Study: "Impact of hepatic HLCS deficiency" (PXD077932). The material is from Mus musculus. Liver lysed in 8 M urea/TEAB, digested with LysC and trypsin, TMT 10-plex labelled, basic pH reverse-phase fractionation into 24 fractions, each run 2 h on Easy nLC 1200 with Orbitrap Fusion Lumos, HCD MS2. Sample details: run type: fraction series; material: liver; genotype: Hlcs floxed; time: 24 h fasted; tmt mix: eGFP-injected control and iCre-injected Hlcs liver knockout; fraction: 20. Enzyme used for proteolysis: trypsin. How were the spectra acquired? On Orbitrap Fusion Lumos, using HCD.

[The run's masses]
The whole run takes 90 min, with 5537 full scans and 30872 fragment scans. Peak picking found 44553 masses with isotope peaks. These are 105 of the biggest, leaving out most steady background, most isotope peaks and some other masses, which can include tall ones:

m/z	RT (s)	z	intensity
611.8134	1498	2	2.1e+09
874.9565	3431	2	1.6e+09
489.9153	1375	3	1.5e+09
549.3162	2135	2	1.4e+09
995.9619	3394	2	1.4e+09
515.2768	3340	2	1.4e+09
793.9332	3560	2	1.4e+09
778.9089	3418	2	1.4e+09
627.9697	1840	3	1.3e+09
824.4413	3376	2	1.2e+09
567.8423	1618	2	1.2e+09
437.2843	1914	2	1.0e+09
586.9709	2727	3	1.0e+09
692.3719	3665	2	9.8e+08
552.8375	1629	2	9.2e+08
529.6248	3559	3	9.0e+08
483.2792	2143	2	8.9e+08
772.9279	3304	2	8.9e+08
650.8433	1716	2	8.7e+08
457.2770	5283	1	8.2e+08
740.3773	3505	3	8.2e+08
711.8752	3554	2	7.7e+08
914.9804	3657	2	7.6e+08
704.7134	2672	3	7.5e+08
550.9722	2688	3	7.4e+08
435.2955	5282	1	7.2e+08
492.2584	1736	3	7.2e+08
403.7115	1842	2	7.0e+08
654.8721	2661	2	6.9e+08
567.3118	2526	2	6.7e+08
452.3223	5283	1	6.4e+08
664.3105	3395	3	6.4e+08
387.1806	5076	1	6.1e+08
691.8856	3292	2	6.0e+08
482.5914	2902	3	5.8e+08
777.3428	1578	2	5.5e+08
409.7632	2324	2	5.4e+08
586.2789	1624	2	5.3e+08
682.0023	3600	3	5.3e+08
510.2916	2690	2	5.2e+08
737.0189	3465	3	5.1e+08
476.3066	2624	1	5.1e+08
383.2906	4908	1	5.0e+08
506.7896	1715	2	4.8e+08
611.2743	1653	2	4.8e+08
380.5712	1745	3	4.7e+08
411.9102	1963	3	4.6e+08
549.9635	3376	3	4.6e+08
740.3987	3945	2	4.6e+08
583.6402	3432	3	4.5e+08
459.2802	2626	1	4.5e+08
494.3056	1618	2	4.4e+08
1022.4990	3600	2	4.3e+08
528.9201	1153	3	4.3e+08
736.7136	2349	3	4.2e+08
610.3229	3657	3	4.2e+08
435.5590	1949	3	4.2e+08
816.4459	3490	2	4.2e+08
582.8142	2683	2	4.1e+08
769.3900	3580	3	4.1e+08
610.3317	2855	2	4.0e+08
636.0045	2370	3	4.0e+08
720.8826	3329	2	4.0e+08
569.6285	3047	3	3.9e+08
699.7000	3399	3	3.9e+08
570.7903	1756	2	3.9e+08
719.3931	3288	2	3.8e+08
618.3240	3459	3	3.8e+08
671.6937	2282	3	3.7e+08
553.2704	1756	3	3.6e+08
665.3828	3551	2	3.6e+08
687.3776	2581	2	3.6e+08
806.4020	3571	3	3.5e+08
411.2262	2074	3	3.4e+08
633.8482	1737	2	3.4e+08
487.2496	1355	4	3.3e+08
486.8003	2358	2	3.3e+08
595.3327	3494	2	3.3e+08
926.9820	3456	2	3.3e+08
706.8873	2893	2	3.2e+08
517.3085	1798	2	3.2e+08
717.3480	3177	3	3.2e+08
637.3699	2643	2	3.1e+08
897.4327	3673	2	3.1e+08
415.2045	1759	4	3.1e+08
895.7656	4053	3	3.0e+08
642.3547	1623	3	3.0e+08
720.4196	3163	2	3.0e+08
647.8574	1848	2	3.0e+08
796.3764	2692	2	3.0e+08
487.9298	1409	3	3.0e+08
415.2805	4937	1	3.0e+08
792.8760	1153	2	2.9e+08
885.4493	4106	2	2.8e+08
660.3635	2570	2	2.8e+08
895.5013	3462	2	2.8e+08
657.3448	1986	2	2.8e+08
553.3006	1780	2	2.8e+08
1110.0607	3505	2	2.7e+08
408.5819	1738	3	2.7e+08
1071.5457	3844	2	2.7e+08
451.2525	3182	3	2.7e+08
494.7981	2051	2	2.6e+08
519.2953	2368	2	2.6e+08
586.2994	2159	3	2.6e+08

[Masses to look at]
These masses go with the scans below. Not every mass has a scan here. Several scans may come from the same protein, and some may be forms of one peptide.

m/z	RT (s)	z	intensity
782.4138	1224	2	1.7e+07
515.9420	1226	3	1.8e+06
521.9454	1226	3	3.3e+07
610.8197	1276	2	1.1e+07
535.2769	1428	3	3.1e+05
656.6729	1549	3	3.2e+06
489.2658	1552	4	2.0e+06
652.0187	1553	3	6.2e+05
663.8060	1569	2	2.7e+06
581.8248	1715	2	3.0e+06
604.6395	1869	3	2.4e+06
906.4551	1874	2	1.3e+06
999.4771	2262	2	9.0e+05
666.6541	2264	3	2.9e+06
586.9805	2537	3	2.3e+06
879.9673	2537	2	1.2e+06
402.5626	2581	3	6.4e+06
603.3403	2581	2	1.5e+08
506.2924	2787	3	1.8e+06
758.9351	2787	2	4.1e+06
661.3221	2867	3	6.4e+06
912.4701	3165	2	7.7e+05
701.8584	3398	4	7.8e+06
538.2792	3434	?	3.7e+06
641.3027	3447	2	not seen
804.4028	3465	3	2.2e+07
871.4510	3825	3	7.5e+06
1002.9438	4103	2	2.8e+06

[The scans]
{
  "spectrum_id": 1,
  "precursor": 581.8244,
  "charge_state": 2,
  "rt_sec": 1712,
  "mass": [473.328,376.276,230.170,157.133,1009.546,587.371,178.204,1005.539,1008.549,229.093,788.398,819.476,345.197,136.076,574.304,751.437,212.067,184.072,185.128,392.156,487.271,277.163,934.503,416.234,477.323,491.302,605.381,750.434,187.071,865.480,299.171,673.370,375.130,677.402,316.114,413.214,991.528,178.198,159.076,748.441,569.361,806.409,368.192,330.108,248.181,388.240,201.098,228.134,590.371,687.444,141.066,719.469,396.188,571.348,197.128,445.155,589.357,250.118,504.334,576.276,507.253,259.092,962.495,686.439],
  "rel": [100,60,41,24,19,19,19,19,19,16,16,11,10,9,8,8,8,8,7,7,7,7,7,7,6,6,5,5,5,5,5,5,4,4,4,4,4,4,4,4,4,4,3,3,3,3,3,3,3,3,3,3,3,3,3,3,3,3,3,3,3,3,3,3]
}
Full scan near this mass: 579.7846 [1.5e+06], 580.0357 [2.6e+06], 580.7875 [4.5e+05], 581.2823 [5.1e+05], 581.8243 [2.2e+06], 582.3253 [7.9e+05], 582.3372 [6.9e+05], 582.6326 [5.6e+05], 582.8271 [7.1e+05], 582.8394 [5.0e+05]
Rank 1: AINNYNPK[+229.1629]
Est. probability: 0.99
Marked peaks:
- 136.08: immonium Y
- 157.13: a2
- 185.13: b2
- 230.17: tag ion
- 299.17: b3
- 376.28: y1
- 392.16: int(NNY)
- 396.19: b4-NH3
- 413.21: b4
- 473.33: y2
- 569.36: y3-H2O
- 576.28: b5
- 587.37: y3
- 750.43: y4

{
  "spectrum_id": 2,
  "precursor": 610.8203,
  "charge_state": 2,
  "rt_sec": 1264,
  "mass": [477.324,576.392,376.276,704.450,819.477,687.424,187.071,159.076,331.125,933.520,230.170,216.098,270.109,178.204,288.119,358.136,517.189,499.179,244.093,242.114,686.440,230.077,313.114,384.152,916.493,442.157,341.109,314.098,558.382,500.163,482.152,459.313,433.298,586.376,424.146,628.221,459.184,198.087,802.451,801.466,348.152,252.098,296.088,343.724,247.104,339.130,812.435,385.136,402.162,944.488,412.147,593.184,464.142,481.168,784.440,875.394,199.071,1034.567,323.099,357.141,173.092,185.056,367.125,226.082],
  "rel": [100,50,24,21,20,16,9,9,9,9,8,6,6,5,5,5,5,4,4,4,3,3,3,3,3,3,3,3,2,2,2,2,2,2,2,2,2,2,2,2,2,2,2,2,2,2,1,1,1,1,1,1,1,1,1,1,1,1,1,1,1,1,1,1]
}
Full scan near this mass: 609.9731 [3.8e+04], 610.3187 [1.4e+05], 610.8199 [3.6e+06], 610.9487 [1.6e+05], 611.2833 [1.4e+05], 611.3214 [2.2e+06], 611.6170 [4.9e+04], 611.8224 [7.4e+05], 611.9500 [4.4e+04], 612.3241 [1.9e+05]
Rank 1: DATNDQVTK[+229.1629]
Est. probability: 0.99
Marked peaks:
- 159.08: a2
- 173.09: int(AT)
- 187.07: b2
- 198.09: int(TN-H2O)
- 216.10: int(TN)
- 230.08: int(ND)
- 230.17: tag ion
- 244.09: int(DQ)
- 270.11: b3-H2O
- 288.12: b3
- 313.11: int(TND-H2O)
- 331.13: int(TND)
- 343.72: y4-H2O 2+
- 358.14: int(NDQ)
- 376.28: y1
- 384.15: b4-H2O
- 385.14: b4-NH3
- 402.16: b4
- 459.18: int(TNDQ)
- 459.31: y2-H2O
- 477.32: y2
- 499.18: b5-H2O
- 500.16: b5-NH3
- 517.19: b5
- 558.38: y3-H2O
- 576.39: y3
- 628.22: b6-NH3
- 686.44: y4-H2O
- 687.42: y4-NH3
- 704.45: y4
- 801.47: y5-H2O
- 802.45: y5-NH3
- 819.48: y5
- 916.49: y6-NH3
- 933.52: y6
- 1034.57: y7

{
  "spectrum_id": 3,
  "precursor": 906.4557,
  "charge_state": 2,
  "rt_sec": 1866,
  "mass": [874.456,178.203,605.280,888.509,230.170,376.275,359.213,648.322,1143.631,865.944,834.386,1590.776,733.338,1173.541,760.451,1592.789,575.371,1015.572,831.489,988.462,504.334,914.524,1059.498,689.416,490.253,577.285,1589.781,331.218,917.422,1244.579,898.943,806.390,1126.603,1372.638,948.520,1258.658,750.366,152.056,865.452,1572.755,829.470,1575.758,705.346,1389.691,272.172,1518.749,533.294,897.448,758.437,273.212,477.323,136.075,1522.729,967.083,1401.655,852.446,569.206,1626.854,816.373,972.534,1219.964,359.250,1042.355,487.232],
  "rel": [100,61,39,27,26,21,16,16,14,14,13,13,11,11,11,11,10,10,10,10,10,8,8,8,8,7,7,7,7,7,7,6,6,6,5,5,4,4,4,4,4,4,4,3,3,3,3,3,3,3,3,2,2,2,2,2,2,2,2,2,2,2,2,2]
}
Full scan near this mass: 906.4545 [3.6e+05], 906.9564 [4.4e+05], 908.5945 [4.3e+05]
Rank 1: [+229.1629]-EMDQTM[+15.9949]AANAQK[+229.1629]
Est. probability: 0.99
Marked peaks:
- 230.17: tag ion
- 331.22: a1
- 359.21: b1
- 359.25: y1-NH3
- 376.28: y1
- 490.25: b2
- 504.33: y2
- 575.37: y3
- 577.29: a3
- 605.28: b3
- 689.42: y4
- 705.35: a4
- 733.34: b4
- 760.45: y5
- 806.39: a5
- 816.37: b5-H2O
- 831.49: y6
- 834.39: b5
- 874.46: prec-CH4SO 2+
- 897.45: prec-H2O 2+
- 914.52: y7-CH4SO
- 917.42: b6-CH4SO
- 988.46: b7-CH4SO
- 1015.57: y8-CH4SO
- 1059.50: b8-CH4SO
- 1143.63: y9-CH4SO
- 1173.54: b9-CH4SO
- 1244.58: b10-CH4SO
- 1258.66: y10-CH4SO
- 1372.64: b11-CH4SO
- 1389.69: y11-CH4SO

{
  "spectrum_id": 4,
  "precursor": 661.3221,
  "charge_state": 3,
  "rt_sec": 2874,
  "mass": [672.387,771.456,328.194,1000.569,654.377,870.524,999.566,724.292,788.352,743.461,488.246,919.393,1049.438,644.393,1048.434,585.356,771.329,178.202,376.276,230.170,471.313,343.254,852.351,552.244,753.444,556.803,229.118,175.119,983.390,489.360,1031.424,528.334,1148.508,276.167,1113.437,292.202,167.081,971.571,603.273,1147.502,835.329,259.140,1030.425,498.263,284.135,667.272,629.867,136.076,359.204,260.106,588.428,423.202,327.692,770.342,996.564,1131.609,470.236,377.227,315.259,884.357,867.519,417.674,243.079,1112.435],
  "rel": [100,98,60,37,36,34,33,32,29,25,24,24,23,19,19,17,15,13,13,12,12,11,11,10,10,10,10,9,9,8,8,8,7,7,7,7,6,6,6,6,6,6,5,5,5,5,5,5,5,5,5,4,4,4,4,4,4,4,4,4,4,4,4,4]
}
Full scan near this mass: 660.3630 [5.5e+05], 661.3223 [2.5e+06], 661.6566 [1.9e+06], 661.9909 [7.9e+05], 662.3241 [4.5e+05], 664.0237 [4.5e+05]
Rank 1: [+229.1629]-IQGGSVVEMQGDEM[+15.9949]TR
Est. probability: 0.99
Marked peaks:
- 175.12: y1
- 229.12: int(VE)
- 230.17: tag ion
- 259.14: y2-NH3
- 260.11: int(MQ)
- 276.17: y2
- 315.26: a1
- 343.25: b1
- 359.20: y3-CH4SO
- 417.67: y7-H2O 2+
- 423.20: y3
- 471.31: b2
- 488.25: y4-CH4SO
- 528.33: b3
- 552.24: y4
- 585.36: b4
- 603.27: y5-CH4SO
- 644.39: a5
- 654.38: b5-H2O
- 667.27: y5
- 672.39: b5
- 724.29: y6
- 743.46: a6
- 753.44: b6-H2O
- 771.46: b6
- 788.35: y7-CH4SO
- 835.33: y7-NH3
- 852.35: y7
- 870.52: b7
- 919.39: y8-CH4SO
- 971.57: a8
- 983.39: y8
- 999.57: b8
- 1000.57: b8 M+1
- 1048.43: y9-CH4SO
- 1049.44: y9-CH4SO M+1
- 1112.44: y9
- 1147.50: y10-CH4SO
- 1148.51: y10-CH4SO M+1

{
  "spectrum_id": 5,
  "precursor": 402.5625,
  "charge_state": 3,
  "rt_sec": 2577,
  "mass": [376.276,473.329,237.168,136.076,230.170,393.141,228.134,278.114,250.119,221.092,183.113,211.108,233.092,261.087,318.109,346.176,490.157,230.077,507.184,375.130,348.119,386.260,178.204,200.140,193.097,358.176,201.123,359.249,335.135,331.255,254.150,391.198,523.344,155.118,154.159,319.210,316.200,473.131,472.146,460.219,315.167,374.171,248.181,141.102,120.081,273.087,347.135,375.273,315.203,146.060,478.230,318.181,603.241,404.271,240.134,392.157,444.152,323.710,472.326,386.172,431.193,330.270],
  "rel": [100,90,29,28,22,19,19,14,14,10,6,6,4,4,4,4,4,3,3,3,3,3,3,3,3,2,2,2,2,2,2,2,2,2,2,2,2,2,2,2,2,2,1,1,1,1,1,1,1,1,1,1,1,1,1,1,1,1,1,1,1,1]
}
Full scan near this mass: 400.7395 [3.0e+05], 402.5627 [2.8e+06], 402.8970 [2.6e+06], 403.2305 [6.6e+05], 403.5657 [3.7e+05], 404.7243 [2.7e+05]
Rank 1: INYGGDIPK[+229.1629]
Est. probability: 0.90
Marked peaks:
- 136.08: immonium Y
- 193.10: int(YG-CO)
- 200.14: a2
- 211.11: b2-NH3
- 221.09: int(YG)
- 228.13: b2
- 230.08: int(GGD)
- 230.17: tag ion
- 237.17: y2 2+
- 250.12: int(NY-CO)
- 278.11: int(NY)
- 335.14: int(NYG)
- 359.25: y1-NH3
- 374.17: b3-NH3
- 376.28: y1
- 391.20: b3
- 392.16: int(NYGG)
- 393.14: int(YGGD)
- 431.19: b4-NH3
- 473.33: y2
- 603.24: b6-NH3

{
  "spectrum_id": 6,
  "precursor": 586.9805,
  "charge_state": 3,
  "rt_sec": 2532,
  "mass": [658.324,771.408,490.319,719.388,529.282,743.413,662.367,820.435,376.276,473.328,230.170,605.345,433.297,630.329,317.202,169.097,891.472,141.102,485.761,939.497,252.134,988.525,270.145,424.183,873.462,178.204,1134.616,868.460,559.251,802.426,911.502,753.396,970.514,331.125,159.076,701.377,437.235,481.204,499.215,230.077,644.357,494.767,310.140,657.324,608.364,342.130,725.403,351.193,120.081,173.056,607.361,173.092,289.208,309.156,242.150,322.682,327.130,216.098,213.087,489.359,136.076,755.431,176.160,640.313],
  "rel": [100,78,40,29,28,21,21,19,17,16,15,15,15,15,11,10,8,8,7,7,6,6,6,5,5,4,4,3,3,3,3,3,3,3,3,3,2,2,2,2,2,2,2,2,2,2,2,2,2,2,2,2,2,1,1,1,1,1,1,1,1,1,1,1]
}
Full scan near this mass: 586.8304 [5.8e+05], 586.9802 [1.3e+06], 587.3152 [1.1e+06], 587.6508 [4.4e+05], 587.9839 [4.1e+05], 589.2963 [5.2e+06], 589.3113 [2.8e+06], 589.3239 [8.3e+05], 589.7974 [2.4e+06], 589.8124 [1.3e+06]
Rank 1: [+229.1629]-SPDELPATGGDGGK[+229.1629]
Est. probability: 0.99
Marked peaks:
- 141.10: int(PA-CO)
- 159.08: int(TG)
- 169.10: int(PA)
- 173.06: int(GD)
- 173.09: int(AT)
- 213.09: int(PD)
- 216.10: int(TGG)
- 230.08: int(GGD)
- 230.17: tag ion
- 252.13: int(PAT-H2O)
- 270.15: int(PAT)
- 289.21: a1
- 317.20: b1
- 322.68: y5-H2O 2+
- 331.13: int(TGGD)
- 342.13: int(PDE)
- 351.19: y6-H2O 2+
- 376.28: y1
- 433.30: y2
- 437.24: y8-H2O 2+
- 485.76: y9-H2O 2+
- 490.32: y3
- 494.77: y9 2+
- 499.22: int(PATGGD)
- 529.28: b3
- 605.35: y4
- 630.33: a4
- 640.31: b4-H2O
- 644.36: y5-H2O
- 658.32: b4
- 662.37: y5
- 701.38: y6-H2O
- 719.39: y6
- 743.41: a5
- 753.40: b5-H2O
- 771.41: b5
- 802.43: y7-H2O
- 820.44: y7
- 868.46: b6
- 873.46: y8-H2O
- 891.47: y8
- 911.50: a7
- 939.50: b7
- 970.51: y9-H2O
- 988.53: y9

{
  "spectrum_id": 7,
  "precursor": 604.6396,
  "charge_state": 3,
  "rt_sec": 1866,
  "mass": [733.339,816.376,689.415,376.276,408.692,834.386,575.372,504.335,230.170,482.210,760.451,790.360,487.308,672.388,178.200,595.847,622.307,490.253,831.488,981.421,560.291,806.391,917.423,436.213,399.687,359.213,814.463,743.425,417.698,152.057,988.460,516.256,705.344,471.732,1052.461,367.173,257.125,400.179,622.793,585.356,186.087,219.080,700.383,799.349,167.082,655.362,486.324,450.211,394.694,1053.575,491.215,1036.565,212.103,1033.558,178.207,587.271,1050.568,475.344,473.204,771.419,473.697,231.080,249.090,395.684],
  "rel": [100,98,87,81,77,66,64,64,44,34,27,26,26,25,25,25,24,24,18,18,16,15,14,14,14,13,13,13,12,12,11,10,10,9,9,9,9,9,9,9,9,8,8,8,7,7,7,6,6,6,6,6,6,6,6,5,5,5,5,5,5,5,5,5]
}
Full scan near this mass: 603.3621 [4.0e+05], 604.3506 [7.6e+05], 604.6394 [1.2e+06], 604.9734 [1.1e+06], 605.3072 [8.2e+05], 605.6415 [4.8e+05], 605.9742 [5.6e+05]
Same neutral mass as scan 3, in a different charge state and at about the same time. The peaks in common include that scan's b4, b5, y1, y2, y3, y4, y5 and y6.
Rank 1: [+229.1629]-EMDQTM[+15.9949]AANAQK[+229.1629]
Est. probability: 0.99
Marked peaks:
- 186.09: int(AN)
- 219.08: int(M[+15.9949]A)
- 230.17: tag ion
- 231.08: int(TM[+15.9949]-H2O)
- 249.09: int(TM[+15.9949])
- 257.13: int(AAN)
- 359.21: b1
- 376.28: y1
- 486.32: y2-H2O
- 487.31: y2-NH3
- 490.25: b2
- 504.34: y2
- 575.37: y3
- 587.27: b3-H2O
- 672.39: y4-NH3
- 689.42: y4
- 705.34: a4
- 733.34: b4
- 743.43: y5-NH3
- 760.45: y5
- 806.39: a5
- 814.46: y6-NH3
- 816.38: b5-H2O
- 831.49: y6
- 834.39: b5
- 917.42: b6-CH4SO
- 981.42: b6
- 988.46: b7-CH4SO
- 1052.46: b7

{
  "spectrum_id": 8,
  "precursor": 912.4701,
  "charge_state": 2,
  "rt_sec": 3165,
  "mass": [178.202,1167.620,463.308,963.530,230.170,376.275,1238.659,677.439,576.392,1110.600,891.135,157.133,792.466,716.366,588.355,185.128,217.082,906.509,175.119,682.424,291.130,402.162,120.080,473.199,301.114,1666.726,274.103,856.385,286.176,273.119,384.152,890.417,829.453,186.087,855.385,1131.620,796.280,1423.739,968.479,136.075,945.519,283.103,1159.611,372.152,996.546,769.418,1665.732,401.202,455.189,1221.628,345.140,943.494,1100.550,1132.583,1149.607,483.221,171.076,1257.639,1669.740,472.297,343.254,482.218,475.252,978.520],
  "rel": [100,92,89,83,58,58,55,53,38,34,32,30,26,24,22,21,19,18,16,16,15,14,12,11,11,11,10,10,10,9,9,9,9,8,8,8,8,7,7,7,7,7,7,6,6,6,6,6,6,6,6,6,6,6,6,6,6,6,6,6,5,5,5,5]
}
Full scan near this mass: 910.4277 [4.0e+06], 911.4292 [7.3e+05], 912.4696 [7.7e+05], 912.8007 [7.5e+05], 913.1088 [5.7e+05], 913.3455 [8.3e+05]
Rank 1: AITDGQAGFGNDTLSK[+229.1629]
Est. probability: 0.99
Marked peaks:
- 120.08: immonium F
- 157.13: a2
- 185.13: b2
- 186.09: int(GQ)
- 217.08: int(TD)
- 230.17: tag ion
- 274.10: int(TDG)
- 286.18: b3
- 301.11: int(DGQ)
- 372.15: int(DGQA)
- 376.28: y1
- 401.20: b4
- 402.16: int(TDGQ)
- 463.31: y2
- 576.39: y3
- 677.44: y4
- 792.47: y5
- 906.51: y6
- 945.52: y7-H2O
- 963.53: y7
- 1110.60: y8
- 1149.61: y9-H2O
- 1167.62: y9
- 1221.63: y10-NH3
- 1238.66: y10
- 1423.74: y12

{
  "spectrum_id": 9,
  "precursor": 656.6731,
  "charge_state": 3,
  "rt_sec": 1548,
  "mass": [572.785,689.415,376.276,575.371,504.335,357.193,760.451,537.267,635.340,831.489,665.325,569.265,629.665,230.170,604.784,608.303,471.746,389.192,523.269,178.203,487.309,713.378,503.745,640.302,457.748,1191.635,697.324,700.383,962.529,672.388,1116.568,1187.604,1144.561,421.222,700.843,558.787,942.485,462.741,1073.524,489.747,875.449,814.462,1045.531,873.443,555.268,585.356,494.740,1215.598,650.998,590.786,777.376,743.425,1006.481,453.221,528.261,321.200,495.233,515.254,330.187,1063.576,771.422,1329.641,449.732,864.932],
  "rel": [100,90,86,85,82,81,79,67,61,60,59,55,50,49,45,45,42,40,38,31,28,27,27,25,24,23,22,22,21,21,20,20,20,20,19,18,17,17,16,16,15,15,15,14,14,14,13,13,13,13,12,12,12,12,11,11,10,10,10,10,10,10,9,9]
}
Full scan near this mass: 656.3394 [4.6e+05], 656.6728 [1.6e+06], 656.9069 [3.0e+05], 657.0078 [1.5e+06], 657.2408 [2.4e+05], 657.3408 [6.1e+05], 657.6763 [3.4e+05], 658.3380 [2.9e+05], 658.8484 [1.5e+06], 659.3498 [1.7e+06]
Relative to scan 7, this peptide measures about 156.10 Da heavier. The peaks in common include that scan's y1, y2, y3, y4, y5 and y6.
Rank 1: [+229.1629]-REM[+15.9949]DQTMAANAQK[+229.1629]
Est. probability: 0.99
Marked peaks:
- 230.17: tag ion
- 376.28: y1
- 389.19: b4 2+
- 453.22: b5 2+
- 487.31: y2-NH3
- 494.74: b6-H2O 2+
- 495.23: b6-NH3 2+
- 503.75: b6 2+
- 504.34: y2
- 569.27: b7 2+
- 575.37: y3
- 604.78: b8 2+
- 635.34: prec-CH4SO 3+
- 640.30: b9 2+
- 651.00: prec-NH3 3+
- 672.39: y4-NH3
- 689.42: y4
- 697.32: b10 2+
- 713.38: b4-CH4SO
- 743.43: y5-NH3
- 760.45: y5
- 777.38: b4
- 814.46: y6-NH3
- 831.49: y6
- 942.49: b6-CH4SO
- 962.53: y7
- 1006.48: b6
- 1063.58: y8
- 1073.52: b7-CH4SO
- 1144.56: b8-CH4SO
- 1191.64: y9
- 1215.60: b9-CH4SO
- 1329.64: b10-CH4SO

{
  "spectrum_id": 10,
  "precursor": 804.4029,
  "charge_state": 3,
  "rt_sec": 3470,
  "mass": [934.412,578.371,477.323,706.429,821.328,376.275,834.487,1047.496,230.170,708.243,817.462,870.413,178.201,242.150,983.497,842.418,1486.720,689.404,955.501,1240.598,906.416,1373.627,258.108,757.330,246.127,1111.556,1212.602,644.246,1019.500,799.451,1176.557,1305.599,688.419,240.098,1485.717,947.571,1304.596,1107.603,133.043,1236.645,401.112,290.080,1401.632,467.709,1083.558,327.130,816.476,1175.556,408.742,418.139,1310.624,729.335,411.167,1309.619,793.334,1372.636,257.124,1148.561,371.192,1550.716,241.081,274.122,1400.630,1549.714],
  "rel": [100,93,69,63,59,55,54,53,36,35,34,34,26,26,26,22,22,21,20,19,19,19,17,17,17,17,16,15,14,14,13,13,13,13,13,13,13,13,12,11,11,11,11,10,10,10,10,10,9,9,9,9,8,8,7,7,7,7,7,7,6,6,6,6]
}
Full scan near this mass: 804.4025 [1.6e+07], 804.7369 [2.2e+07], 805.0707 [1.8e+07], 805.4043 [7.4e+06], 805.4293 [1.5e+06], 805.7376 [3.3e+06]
Rank 1: M[+15.9949]RDC[+57.0215]ELLLQEC[+57.0215]IQQTTK[+229.1629]
Est. probability: 0.99
Marked peaks:
- 133.04: immonium C(cam)
- 230.17: tag ion
- 240.10: int(QE-H2O)
- 242.15: int(LQ)
- 246.13: int(C[+57.0215]I-CO)
- 257.12: int(QQ)
- 258.11: int(QE)
- 274.12: int(C[+57.0215]I)
- 290.08: int(C[+57.0215]E)
- 371.19: int(LQE)
- 376.28: y1
- 408.74: y5-H2O 2+
- 411.17: b6 2+
- 418.14: int(QEC[+57.0215])
- 467.71: b7 2+
- 477.32: y2
- 578.37: y3
- 644.25: b5-CH4SO
- 688.42: y4-H2O
- 689.40: y4-NH3
- 706.43: y4
- 708.24: b5
- 757.33: b6-CH4SO
- 793.33: a6
- 816.48: y5-H2O
- 817.46: y5-NH3
- 821.33: b6
- 834.49: y5
- 870.41: b7-CH4SO
- 906.42: a7
- 934.41: b7
- 947.57: y6
- 983.50: b8-CH4SO
- 1019.50: a8
- 1047.50: b8
- 1107.60: y7
- 1111.56: b9-CH4SO
- 1175.56: b9
- 1176.56: b9 M+1
- 1236.65: y8
- 1240.60: b10-CH4SO
- 1304.60: b10
- 1305.60: b10 M+1
- 1400.63: b11-CH4SO

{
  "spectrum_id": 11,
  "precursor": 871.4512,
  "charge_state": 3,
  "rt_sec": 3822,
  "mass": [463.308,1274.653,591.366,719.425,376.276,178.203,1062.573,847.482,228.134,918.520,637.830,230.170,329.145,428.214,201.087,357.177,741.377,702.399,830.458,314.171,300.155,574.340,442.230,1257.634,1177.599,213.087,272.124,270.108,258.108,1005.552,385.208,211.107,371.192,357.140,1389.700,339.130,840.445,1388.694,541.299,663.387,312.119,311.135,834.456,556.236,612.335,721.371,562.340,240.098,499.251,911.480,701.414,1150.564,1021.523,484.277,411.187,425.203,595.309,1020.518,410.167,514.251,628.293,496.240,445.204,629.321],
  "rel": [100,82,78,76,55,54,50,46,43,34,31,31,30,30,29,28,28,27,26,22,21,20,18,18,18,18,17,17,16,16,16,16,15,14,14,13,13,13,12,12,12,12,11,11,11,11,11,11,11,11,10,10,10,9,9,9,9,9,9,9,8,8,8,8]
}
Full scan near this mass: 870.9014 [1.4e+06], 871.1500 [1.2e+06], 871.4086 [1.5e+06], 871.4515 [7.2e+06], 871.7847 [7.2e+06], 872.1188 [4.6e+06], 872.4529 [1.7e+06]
Rank 1: VQEAIAEVAAELNPDGSAQQQSK[+229.1629]
Est. probability: 0.99
Marked peaks:
- 201.09: int(EA)
- 211.11: b2-NH3
- 213.09: int(PD)
- 228.13: b2
- 230.17: tag ion
- 240.10: int(QE-H2O)
- 258.11: int(QE)
- 270.11: int(PDG)
- 272.12: int(AAE)
- 300.16: int(AEV)
- 311.14: int(QEA-H2O)
- 314.17: int(EAI)
- 329.15: int(QEA)
- 357.14: int(PDGS)
- 357.18: b3
- 371.19: int(AEVA)
- 376.28: y1
- 385.21: int(EAIA)
- 411.19: b4-NH3
- 428.21: b4
- 442.23: int(QEAI)
- 463.31: y2
- 541.30: b5
- 556.24: int(PDGSAQ)
- 574.34: y3-NH3
- 591.37: y3
- 595.31: b6-NH3
- 612.34: b6
- 629.32: y10-NH3 2+
- 637.83: y10 2+
- 701.41: y4-H2O
- 702.40: y4-NH3
- 719.43: y4
- 741.38: b7
- 830.46: y5-NH3
- 840.45: b8
- 847.48: y5
- 911.48: b9
- 918.52: y6
- 1005.55: y7
- 1062.57: y8
- 1177.60: y9
- 1257.63: y10-NH3
- 1274.65: y10
- 1388.69: y11
- 1389.70: y11 M+1

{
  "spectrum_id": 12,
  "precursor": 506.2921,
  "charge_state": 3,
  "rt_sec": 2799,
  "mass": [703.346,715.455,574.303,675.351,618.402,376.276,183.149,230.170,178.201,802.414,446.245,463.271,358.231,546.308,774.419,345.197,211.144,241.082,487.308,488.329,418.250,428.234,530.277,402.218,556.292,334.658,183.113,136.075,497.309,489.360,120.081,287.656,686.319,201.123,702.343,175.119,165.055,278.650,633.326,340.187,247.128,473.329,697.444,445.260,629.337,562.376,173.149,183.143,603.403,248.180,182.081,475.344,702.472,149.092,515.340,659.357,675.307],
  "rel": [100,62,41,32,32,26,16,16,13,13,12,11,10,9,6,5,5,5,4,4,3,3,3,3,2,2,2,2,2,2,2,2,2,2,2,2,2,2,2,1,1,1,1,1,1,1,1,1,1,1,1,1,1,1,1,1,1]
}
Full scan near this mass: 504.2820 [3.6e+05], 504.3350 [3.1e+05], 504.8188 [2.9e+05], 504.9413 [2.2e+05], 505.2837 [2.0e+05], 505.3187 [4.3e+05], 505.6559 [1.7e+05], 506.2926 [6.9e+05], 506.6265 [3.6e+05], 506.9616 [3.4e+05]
Rank 1: [+229.1629]-DTQEVPLEK[+229.1629]
Est. probability: 0.99
Marked peaks:
- 183.15: int(PL-CO)
- 211.14: int(PL)
- 230.17: tag ion
- 340.19: int(PLE)
- 345.20: b1
- 358.23: y4 2+
- 376.28: y1
- 418.25: a2
- 428.23: b2-H2O
- 446.25: b2
- 487.31: y2-H2O
- 546.31: a3
- 556.29: b3-H2O
- 574.30: b3
- 618.40: y3
- 675.35: a4
- 686.32: b4-NH3
- 697.44: y4-H2O
- 703.35: b4
- 715.46: y4
- 774.42: a5
- 802.41: b5

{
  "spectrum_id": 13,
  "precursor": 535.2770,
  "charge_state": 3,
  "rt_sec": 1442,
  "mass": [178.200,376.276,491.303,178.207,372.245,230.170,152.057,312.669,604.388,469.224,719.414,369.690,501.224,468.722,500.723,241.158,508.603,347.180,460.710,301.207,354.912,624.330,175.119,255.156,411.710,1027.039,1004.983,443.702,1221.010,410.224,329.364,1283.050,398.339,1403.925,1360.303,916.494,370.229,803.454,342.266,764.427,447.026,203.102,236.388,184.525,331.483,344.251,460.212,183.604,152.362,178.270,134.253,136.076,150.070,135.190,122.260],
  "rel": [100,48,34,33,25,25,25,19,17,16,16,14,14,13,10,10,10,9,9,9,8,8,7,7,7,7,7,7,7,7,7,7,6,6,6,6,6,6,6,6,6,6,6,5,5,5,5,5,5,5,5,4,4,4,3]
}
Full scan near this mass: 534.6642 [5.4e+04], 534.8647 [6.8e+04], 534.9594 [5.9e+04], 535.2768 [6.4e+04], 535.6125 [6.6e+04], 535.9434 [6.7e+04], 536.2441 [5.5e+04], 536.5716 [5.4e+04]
Rank 1: [+229.1629]-AAHDNM[+15.9949]DIDK[+229.1629]
Est. probability: 0.99
Marked peaks:
- 230.17: tag ion
- 255.16: b3 2+
- 301.21: b1
- 312.67: b4 2+
- 344.25: a2
- 369.69: b5 2+
- 372.25: b2
- 376.28: y1
- 491.30: y2
- 500.72: b7 2+
- 604.39: y3
- 624.33: b4
- 719.41: y4
- 916.49: y6-CH4SO

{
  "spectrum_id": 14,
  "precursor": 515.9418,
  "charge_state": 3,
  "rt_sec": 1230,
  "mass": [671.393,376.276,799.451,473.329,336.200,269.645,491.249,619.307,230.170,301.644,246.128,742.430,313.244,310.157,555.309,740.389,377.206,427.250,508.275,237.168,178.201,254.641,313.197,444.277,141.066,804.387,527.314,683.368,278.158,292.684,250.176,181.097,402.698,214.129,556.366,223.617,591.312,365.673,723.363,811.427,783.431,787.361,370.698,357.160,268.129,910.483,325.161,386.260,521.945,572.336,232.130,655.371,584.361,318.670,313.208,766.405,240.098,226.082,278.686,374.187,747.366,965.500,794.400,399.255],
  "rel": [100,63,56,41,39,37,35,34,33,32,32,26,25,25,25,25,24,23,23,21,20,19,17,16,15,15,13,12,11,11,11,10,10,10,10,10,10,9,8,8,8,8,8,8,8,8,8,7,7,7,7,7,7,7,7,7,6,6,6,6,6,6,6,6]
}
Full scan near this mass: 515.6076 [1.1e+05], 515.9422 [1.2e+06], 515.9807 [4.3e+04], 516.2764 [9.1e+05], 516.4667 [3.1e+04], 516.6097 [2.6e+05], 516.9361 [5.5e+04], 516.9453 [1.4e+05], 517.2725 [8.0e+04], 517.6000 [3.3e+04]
Rank 1: [+229.1629]-M[+15.9949]NQQGADT[-18.0106]PK[+229.1629]
Est. probability: 0.85
Marked peaks:
- 181.10: int(T[-18.0106]P)
- 230.17: tag ion
- 237.17: y2 2+
- 278.69: y3 2+
- 336.20: y4 2+
- 376.28: y1
- 377.21: b1
- 427.25: b2-CH4SO
- 473.33: y2
- 491.25: b2
- 555.31: b3-CH4SO
- 556.37: y3
- 591.31: a3
- 619.31: b3
- 671.39: y4
- 683.37: b4-CH4SO
- 740.39: b5-CH4SO
- 742.43: y5
- 747.37: b4
- 787.36: b5-NH3
- 799.45: y6
- 804.39: b5
- 811.43: b6-CH4SO
- 910.48: y7-NH3

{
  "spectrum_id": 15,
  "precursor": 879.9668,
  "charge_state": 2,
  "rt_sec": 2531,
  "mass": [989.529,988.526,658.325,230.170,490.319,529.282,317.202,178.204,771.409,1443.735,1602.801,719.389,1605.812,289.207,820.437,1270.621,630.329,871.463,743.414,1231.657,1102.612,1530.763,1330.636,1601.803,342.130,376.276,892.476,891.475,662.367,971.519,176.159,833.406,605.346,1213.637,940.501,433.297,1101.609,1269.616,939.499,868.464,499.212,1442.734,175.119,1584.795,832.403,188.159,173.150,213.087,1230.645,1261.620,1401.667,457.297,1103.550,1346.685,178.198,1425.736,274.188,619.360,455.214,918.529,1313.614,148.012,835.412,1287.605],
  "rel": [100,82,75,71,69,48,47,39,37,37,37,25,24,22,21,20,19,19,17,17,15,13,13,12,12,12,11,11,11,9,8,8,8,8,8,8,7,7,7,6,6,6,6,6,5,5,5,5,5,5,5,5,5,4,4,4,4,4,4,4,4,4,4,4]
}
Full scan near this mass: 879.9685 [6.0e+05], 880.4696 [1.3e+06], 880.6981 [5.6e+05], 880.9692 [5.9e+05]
Same neutral mass as scan 6, at another charge and at about the same time. The peaks in common include that scan's y2, y3, y4, y5, y6, y7, y8 and y9.
Rank 1: [+229.1629]-SPDELPATGGDGGK[+229.1629]
Est. probability: 0.99
Marked peaks:
- 213.09: int(PD)
- 230.17: tag ion
- 289.21: a1
- 317.20: b1
- 342.13: int(PDE)
- 376.28: y1
- 433.30: y2
- 455.21: int(PDEL)
- 490.32: y3
- 499.21: int(PATGGD)
- 529.28: b3
- 605.35: y4
- 630.33: a4
- 658.33: b4
- 662.37: y5
- 719.39: y6
- 743.41: a5
- 771.41: b5
- 820.44: y7
- 868.46: b6
- 871.46: prec-NH3 2+
- 891.48: y8
- 892.48: y8 M+1
- 939.50: b7
- 940.50: b7 M+1
- 988.53: y9
- 989.53: y9 M+1
- 1101.61: y10
- 1213.64: y11-NH3
- 1230.65: y11
- 1269.62: b11
- 1442.73: y13

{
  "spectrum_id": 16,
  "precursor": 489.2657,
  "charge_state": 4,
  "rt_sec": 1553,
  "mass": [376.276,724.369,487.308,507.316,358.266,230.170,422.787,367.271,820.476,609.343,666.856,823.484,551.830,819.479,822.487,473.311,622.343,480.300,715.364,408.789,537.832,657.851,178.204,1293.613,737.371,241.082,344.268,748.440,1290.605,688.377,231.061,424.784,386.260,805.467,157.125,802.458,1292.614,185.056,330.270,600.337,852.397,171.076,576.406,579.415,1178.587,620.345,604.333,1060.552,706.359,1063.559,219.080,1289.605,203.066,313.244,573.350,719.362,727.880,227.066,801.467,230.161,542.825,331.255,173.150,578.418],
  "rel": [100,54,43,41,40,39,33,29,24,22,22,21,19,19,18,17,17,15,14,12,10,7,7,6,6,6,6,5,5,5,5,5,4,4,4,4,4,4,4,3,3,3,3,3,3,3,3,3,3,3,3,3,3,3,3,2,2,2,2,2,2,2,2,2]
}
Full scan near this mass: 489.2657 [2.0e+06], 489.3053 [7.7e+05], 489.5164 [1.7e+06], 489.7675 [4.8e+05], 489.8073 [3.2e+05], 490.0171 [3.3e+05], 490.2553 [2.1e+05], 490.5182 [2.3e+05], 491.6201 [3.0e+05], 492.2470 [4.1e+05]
Rank 1: [+229.1629]-KK[+229.1629]EEEDDDMK[+229.1629]
Est. probability: 0.98
Marked peaks:
- 203.07: int(DD-CO)
- 230.17: tag ion
- 231.06: int(DD)
- 330.27: a1
- 358.27: b1
- 376.28: y1
- 422.79: b3 2+
- 487.31: b4 2+
- 507.32: y2
- 542.83: b5-H2O 2+
- 551.83: b5 2+
- 600.34: b6-H2O 2+
- 604.33: y3-H2O
- 609.34: b6 2+
- 622.34: y3
- 657.85: b7-H2O 2+
- 666.86: b7 2+
- 715.36: b8-H2O 2+
- 719.36: y4-H2O
- 724.37: b8 2+
- 737.37: y4
- 852.40: y5

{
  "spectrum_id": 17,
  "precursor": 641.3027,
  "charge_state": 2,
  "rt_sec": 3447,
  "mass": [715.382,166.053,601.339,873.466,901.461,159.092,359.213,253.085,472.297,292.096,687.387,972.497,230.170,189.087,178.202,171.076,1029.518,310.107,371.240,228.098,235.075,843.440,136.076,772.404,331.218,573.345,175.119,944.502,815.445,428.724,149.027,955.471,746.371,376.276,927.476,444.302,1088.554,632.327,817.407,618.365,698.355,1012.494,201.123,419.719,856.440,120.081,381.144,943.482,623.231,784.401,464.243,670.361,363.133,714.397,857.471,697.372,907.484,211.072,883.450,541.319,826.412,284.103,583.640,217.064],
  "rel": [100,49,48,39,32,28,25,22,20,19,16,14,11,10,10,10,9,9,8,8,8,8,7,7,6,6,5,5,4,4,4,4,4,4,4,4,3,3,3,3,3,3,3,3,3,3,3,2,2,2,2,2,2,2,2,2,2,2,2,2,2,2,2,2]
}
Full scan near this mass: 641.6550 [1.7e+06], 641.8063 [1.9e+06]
Rank 1: [+229.1629]-ELENWAGSM[+15.9949]
Est. probability: 0.99
Marked peaks:
- 159.09: immonium W
- 166.05: y1
- 189.09: y2-CH4SO
- 230.17: tag ion
- 235.08: y2-H2O
- 253.09: y2
- 292.10: y3-H2O
- 310.11: y3
- 331.22: a1
- 359.21: b1
- 363.13: y4-H2O
- 381.14: y4
- 444.30: a2
- 472.30: b2
- 573.35: a3
- 601.34: b3
- 687.39: a4
- 697.37: b4-H2O
- 698.36: b4-NH3
- 715.38: b4
- 873.47: a5
- 883.45: b5-H2O
- 901.46: b5
- 944.50: a6
- 955.47: b6-NH3
- 972.50: b6
- 1012.49: b7-NH3
- 1029.52: b7

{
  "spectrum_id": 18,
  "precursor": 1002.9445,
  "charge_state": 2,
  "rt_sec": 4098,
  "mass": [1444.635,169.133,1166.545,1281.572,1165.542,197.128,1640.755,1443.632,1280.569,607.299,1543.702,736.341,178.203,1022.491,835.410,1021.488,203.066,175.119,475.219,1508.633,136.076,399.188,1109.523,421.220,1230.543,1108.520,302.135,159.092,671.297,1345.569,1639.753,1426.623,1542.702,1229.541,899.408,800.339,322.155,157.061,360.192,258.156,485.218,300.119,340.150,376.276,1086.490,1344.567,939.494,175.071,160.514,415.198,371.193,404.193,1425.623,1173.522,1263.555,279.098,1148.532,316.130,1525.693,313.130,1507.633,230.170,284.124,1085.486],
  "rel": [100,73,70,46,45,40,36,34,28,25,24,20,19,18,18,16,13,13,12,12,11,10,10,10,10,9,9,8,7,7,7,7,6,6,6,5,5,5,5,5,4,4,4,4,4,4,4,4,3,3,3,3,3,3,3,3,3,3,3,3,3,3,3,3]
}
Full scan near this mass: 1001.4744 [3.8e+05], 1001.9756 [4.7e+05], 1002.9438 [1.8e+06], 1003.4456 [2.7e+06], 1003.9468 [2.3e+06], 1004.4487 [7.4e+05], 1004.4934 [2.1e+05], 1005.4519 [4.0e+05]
Rank 1: SDVPVYDGSWVEWYM[+15.9949]R
Est. probability: 0.90
Marked peaks:
- 136.08: immonium Y
- 159.09: immonium W
- 175.07: a2
- 175.12: y1
- 203.07: b2
- 258.16: y2-CH4SO
- 284.12: b3-H2O
- 302.14: b3
- 322.16: y2
- 371.19: a4
- 399.19: b4
- 421.22: y3-CH4SO
- 485.22: y3
- 607.30: y4-CH4SO
- 671.30: y4
- 736.34: y5-CH4SO
- 800.34: y5
- 835.41: y6-CH4SO
- 899.41: y6
- 1021.49: y7-CH4SO
- 1022.49: y7-CH4SO M+1
- 1085.49: y7
- 1108.52: y8-CH4SO
- 1109.52: y8-CH4SO M+1
- 1165.54: y9-CH4SO
- 1229.54: y9
- 1280.57: y10-CH4SO
- 1344.57: y10
- 1443.63: y11-CH4SO
- 1507.63: y11
- 1542.70: y12-CH4SO
- 1639.75: y13-CH4SO

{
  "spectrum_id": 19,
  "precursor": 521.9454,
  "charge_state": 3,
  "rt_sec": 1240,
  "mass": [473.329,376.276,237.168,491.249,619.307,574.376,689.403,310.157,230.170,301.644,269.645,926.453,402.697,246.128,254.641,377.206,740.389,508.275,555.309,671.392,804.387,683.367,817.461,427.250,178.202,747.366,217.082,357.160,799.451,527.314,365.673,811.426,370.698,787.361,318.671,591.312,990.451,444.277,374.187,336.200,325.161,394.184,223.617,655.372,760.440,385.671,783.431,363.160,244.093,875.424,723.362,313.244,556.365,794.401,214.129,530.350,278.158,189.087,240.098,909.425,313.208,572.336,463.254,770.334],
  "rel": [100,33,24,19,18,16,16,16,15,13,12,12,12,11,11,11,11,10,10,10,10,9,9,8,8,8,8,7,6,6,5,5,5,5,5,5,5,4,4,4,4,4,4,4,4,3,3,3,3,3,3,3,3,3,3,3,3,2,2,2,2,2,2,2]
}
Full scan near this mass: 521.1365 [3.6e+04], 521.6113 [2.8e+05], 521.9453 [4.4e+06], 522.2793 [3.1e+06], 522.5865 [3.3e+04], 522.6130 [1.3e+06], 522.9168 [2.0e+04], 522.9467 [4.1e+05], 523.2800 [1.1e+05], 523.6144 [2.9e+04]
Against scan 14, this peptide measures about 18.01 Da heavier. Recurring here: scan 14's b1, b2, b3, b4, b5, y1, y2 and y2 2+. Moved by the same mass: that scan's y3 to 574.38, y4 to 689.40, y5 to 760.44, y6 to 817.46.
Rank 1: [+229.1629]-M[+15.9949]NQQGADTPK[+229.1629]
Est. probability: 0.99
Marked peaks:
- 189.09: int(DT-CO)
- 217.08: int(DT)
- 230.17: tag ion
- 237.17: y2 2+
- 244.09: int(GAD)
- 336.20: y4-H2O 2+
- 376.28: y1
- 377.21: b1
- 427.25: b2-CH4SO
- 463.25: a2
- 473.33: y2
- 491.25: b2
- 555.31: b3-CH4SO
- 556.37: y3-H2O
- 574.38: y3
- 591.31: a3
- 619.31: b3
- 671.39: y4-H2O
- 683.37: b4-CH4SO
- 689.40: y4
- 740.39: b5-CH4SO
- 747.37: b4
- 760.44: y5
- 787.36: b5-NH3
- 799.45: y6-H2O
- 804.39: b5
- 811.43: b6-CH4SO
- 817.46: y6
- 875.42: b6
- 926.45: b7-CH4SO
- 990.45: b7

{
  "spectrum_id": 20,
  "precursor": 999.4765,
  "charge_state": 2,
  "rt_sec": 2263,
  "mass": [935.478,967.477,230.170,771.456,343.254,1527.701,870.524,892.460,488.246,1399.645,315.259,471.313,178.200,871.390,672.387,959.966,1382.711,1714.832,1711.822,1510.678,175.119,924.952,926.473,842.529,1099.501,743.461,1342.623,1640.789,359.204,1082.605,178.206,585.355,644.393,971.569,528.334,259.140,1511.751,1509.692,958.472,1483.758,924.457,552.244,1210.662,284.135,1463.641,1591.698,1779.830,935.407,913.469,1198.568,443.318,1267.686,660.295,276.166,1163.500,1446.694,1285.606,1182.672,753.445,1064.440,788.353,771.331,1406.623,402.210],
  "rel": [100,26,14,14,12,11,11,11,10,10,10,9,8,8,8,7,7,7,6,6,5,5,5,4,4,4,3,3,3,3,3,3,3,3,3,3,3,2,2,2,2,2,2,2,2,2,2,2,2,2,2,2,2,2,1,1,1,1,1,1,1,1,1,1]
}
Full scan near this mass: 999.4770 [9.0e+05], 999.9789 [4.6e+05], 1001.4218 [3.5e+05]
Against scan 4, the neutral mass is about 15.99 Da heavier. Recurring here: that scan's b3, b4, b5, b6, b7, y1, y2 and y4.
Rank 1: [+229.1629]-IQGGSVVEM[+15.9949]QGDEM[+15.9949]TR
Est. probability: 0.99
Marked peaks:
- 175.12: y1
- 230.17: tag ion
- 259.14: y2-NH3
- 276.17: y2
- 315.26: a1
- 343.25: b1
- 359.20: y3-CH4SO
- 443.32: a2
- 471.31: b2
- 488.25: y4-CH4SO
- 528.33: b3
- 552.24: y4
- 585.36: b4
- 644.39: a5
- 660.30: y6-CH4SO
- 672.39: b5
- 743.46: a6
- 753.45: b6-H2O
- 771.46: b6
- 788.35: y7-CH4SO
- 842.53: a7
- 870.52: b7
- 967.48: prec-CH4SO 2+
- 1082.61: b9-CH4SO
- 1163.50: y10-CH4SO
- 1210.66: b10-CH4SO
- 1267.69: b11-CH4SO
- 1382.71: b12-CH4SO
- 1406.62: y13-CH4SO
- 1463.64: y14-CH4SO
- 1511.75: b13-CH4SO
- 1591.70: y15-CH4SO

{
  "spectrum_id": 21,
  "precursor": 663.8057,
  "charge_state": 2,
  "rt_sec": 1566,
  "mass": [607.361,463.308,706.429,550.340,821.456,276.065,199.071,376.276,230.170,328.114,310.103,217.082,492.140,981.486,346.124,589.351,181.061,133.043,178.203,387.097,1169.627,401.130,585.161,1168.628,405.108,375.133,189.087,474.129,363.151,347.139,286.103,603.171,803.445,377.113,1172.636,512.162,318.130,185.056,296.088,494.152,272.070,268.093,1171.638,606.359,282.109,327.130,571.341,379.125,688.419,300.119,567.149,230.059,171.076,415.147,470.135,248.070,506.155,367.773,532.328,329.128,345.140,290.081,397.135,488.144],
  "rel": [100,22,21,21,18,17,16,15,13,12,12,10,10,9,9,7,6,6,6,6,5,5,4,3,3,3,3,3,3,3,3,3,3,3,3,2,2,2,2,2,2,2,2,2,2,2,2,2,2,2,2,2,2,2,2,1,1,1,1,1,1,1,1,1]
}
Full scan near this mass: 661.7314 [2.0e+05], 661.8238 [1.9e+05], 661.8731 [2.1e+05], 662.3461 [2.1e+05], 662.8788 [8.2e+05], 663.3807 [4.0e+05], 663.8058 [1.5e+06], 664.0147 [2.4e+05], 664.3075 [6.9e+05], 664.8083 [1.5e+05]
Rank 1: [+42.0106]-SSEC[+57.0215]DVGSSK[+229.1629]
Est. probability: 0.99
Marked peaks:
- 133.04: immonium C(cam)
- 189.09: a2
- 199.07: b2-H2O
- 217.08: b2
- 230.17: tag ion
- 248.07: int(C[+57.0215]D-CO)
- 272.07: int(EC[+57.0215]-H2O)
- 276.07: int(C[+57.0215]D)
- 290.08: int(EC[+57.0215])
- 318.13: a3
- 328.11: b3-H2O
- 346.12: b3
- 375.13: int(C[+57.0215]DV)
- 376.28: y1
- 377.11: int(SEC[+57.0215])
- 387.10: int(EC[+57.0215]D-H2O)
- 405.11: int(EC[+57.0215]D)
- 463.31: y2
- 488.14: b4-H2O
- 492.14: int(SEC[+57.0215]D)
- 506.16: b4
- 532.33: y3-H2O
- 550.34: y3
- 589.35: y4-H2O
- 603.17: b5-H2O
- 607.36: y4
- 688.42: y5-H2O
- 706.43: y5
- 803.45: y6-H2O
- 821.46: y6
- 981.49: y7

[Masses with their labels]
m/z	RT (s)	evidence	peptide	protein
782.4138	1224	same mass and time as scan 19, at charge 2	[+229.1629]-M[+15.9949]NQQGADTPK[+229.1629]	Sec14l2
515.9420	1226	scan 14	[+229.1629]-M[+15.9949]NQQGADT[-18.0106]PK[+229.1629]	Sec14l2
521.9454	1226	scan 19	[+229.1629]-M[+15.9949]NQQGADTPK[+229.1629]	Sec14l2
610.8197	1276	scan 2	DATNDQVTK[+229.1629]	Idh1
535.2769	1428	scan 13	[+229.1629]-AAHDNM[+15.9949]DIDK[+229.1629]	Chmp4b
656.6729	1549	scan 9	[+229.1629]-REM[+15.9949]DQTMAANAQK[+229.1629]	Cmpk1
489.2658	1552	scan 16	[+229.1629]-KK[+229.1629]EEEDDDMK[+229.1629]	Chmp4b
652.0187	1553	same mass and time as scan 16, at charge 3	[+229.1629]-KK[+229.1629]EEEDDDMK[+229.1629]	Chmp4b
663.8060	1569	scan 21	[+42.0106]-SSEC[+57.0215]DVGSSK[+229.1629]	Sorbs1
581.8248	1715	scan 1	AINNYNPK[+229.1629]	Ythdf3 (or a close relative)
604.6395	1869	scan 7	[+229.1629]-EMDQTM[+15.9949]AANAQK[+229.1629]	Cmpk1
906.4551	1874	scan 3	[+229.1629]-EMDQTM[+15.9949]AANAQK[+229.1629]	Cmpk1
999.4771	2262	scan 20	[+229.1629]-IQGGSVVEM[+15.9949]QGDEM[+15.9949]TR	Idh1
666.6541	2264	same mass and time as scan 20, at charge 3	[+229.1629]-IQGGSVVEM[+15.9949]QGDEM[+15.9949]TR	Idh1
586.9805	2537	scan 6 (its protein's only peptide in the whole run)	[+229.1629]-SPDELPATGGDGGK[+229.1629]	Diaph1 (rests on one peptide)
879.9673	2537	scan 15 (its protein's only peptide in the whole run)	[+229.1629]-SPDELPATGGDGGK[+229.1629]	Diaph1 (rests on one peptide)
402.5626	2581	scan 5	INYGGDIPK[+229.1629]	Sec14l2
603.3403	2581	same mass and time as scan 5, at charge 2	INYGGDIPK[+229.1629]	Sec14l2
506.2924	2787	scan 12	[+229.1629]-DTQEVPLEK[+229.1629]	Ythdf3 (or a close relative)
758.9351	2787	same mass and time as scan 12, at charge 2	[+229.1629]-DTQEVPLEK[+229.1629]	Ythdf3 (or a close relative)
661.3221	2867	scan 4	[+229.1629]-IQGGSVVEMQGDEM[+15.9949]TR	Idh1
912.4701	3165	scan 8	AITDGQAGFGNDTLSK[+229.1629]	Ythdf3 (or a close relative)
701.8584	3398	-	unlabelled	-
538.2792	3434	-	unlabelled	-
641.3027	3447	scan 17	[+229.1629]-ELENWAGSM[+15.9949]	Chmp4b
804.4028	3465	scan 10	M[+15.9949]RDC[+57.0215]ELLLQEC[+57.0215]IQQTTK[+229.1629]	Sec14l2
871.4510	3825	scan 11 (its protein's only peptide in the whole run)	VQEAIAEVAAELNPDGSAQQQSK[+229.1629]	Gpam (rests on one peptide)
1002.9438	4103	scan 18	SDVPVYDGSWVEWYM[+15.9949]R	Mpst

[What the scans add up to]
- Scans 1, 8 and 12: 3 peptides of Isoform 3 of YTH domain-containing family protein 3 (Ythdf3, Q8BYK6-3). These scans cover residues 176-191, 411-418 and 545-553 of its 596 residues. Each could also come from a close relative.
- Scans 2, 4 and 20: 2 peptides of Isocitrate dehydrogenase [NADP] cytoplasmic (Idh1, O88844). These scans cover residues 5-20 and 50-58 of its 414 residues.
- Scans 3, 7 and 9: 2 peptides of UMP-CMP kinase (Cmpk1, Q9DBP5). These scans cover residues 74-86 of its 196 residues.
- Scans 5, 10, 14 and 19: 3 peptides of SEC14-like protein 2 (Sec14l2, Q99J08). These scans cover residues 125-141, 258-266 and 394-403 of its 403 residues.
- Scans 13, 16 and 17: 3 peptides of Charged multivesicular body protein 4b (Chmp4b, Q9D8B3). These scans cover residues 118-127 and 206-224 of its 224 residues.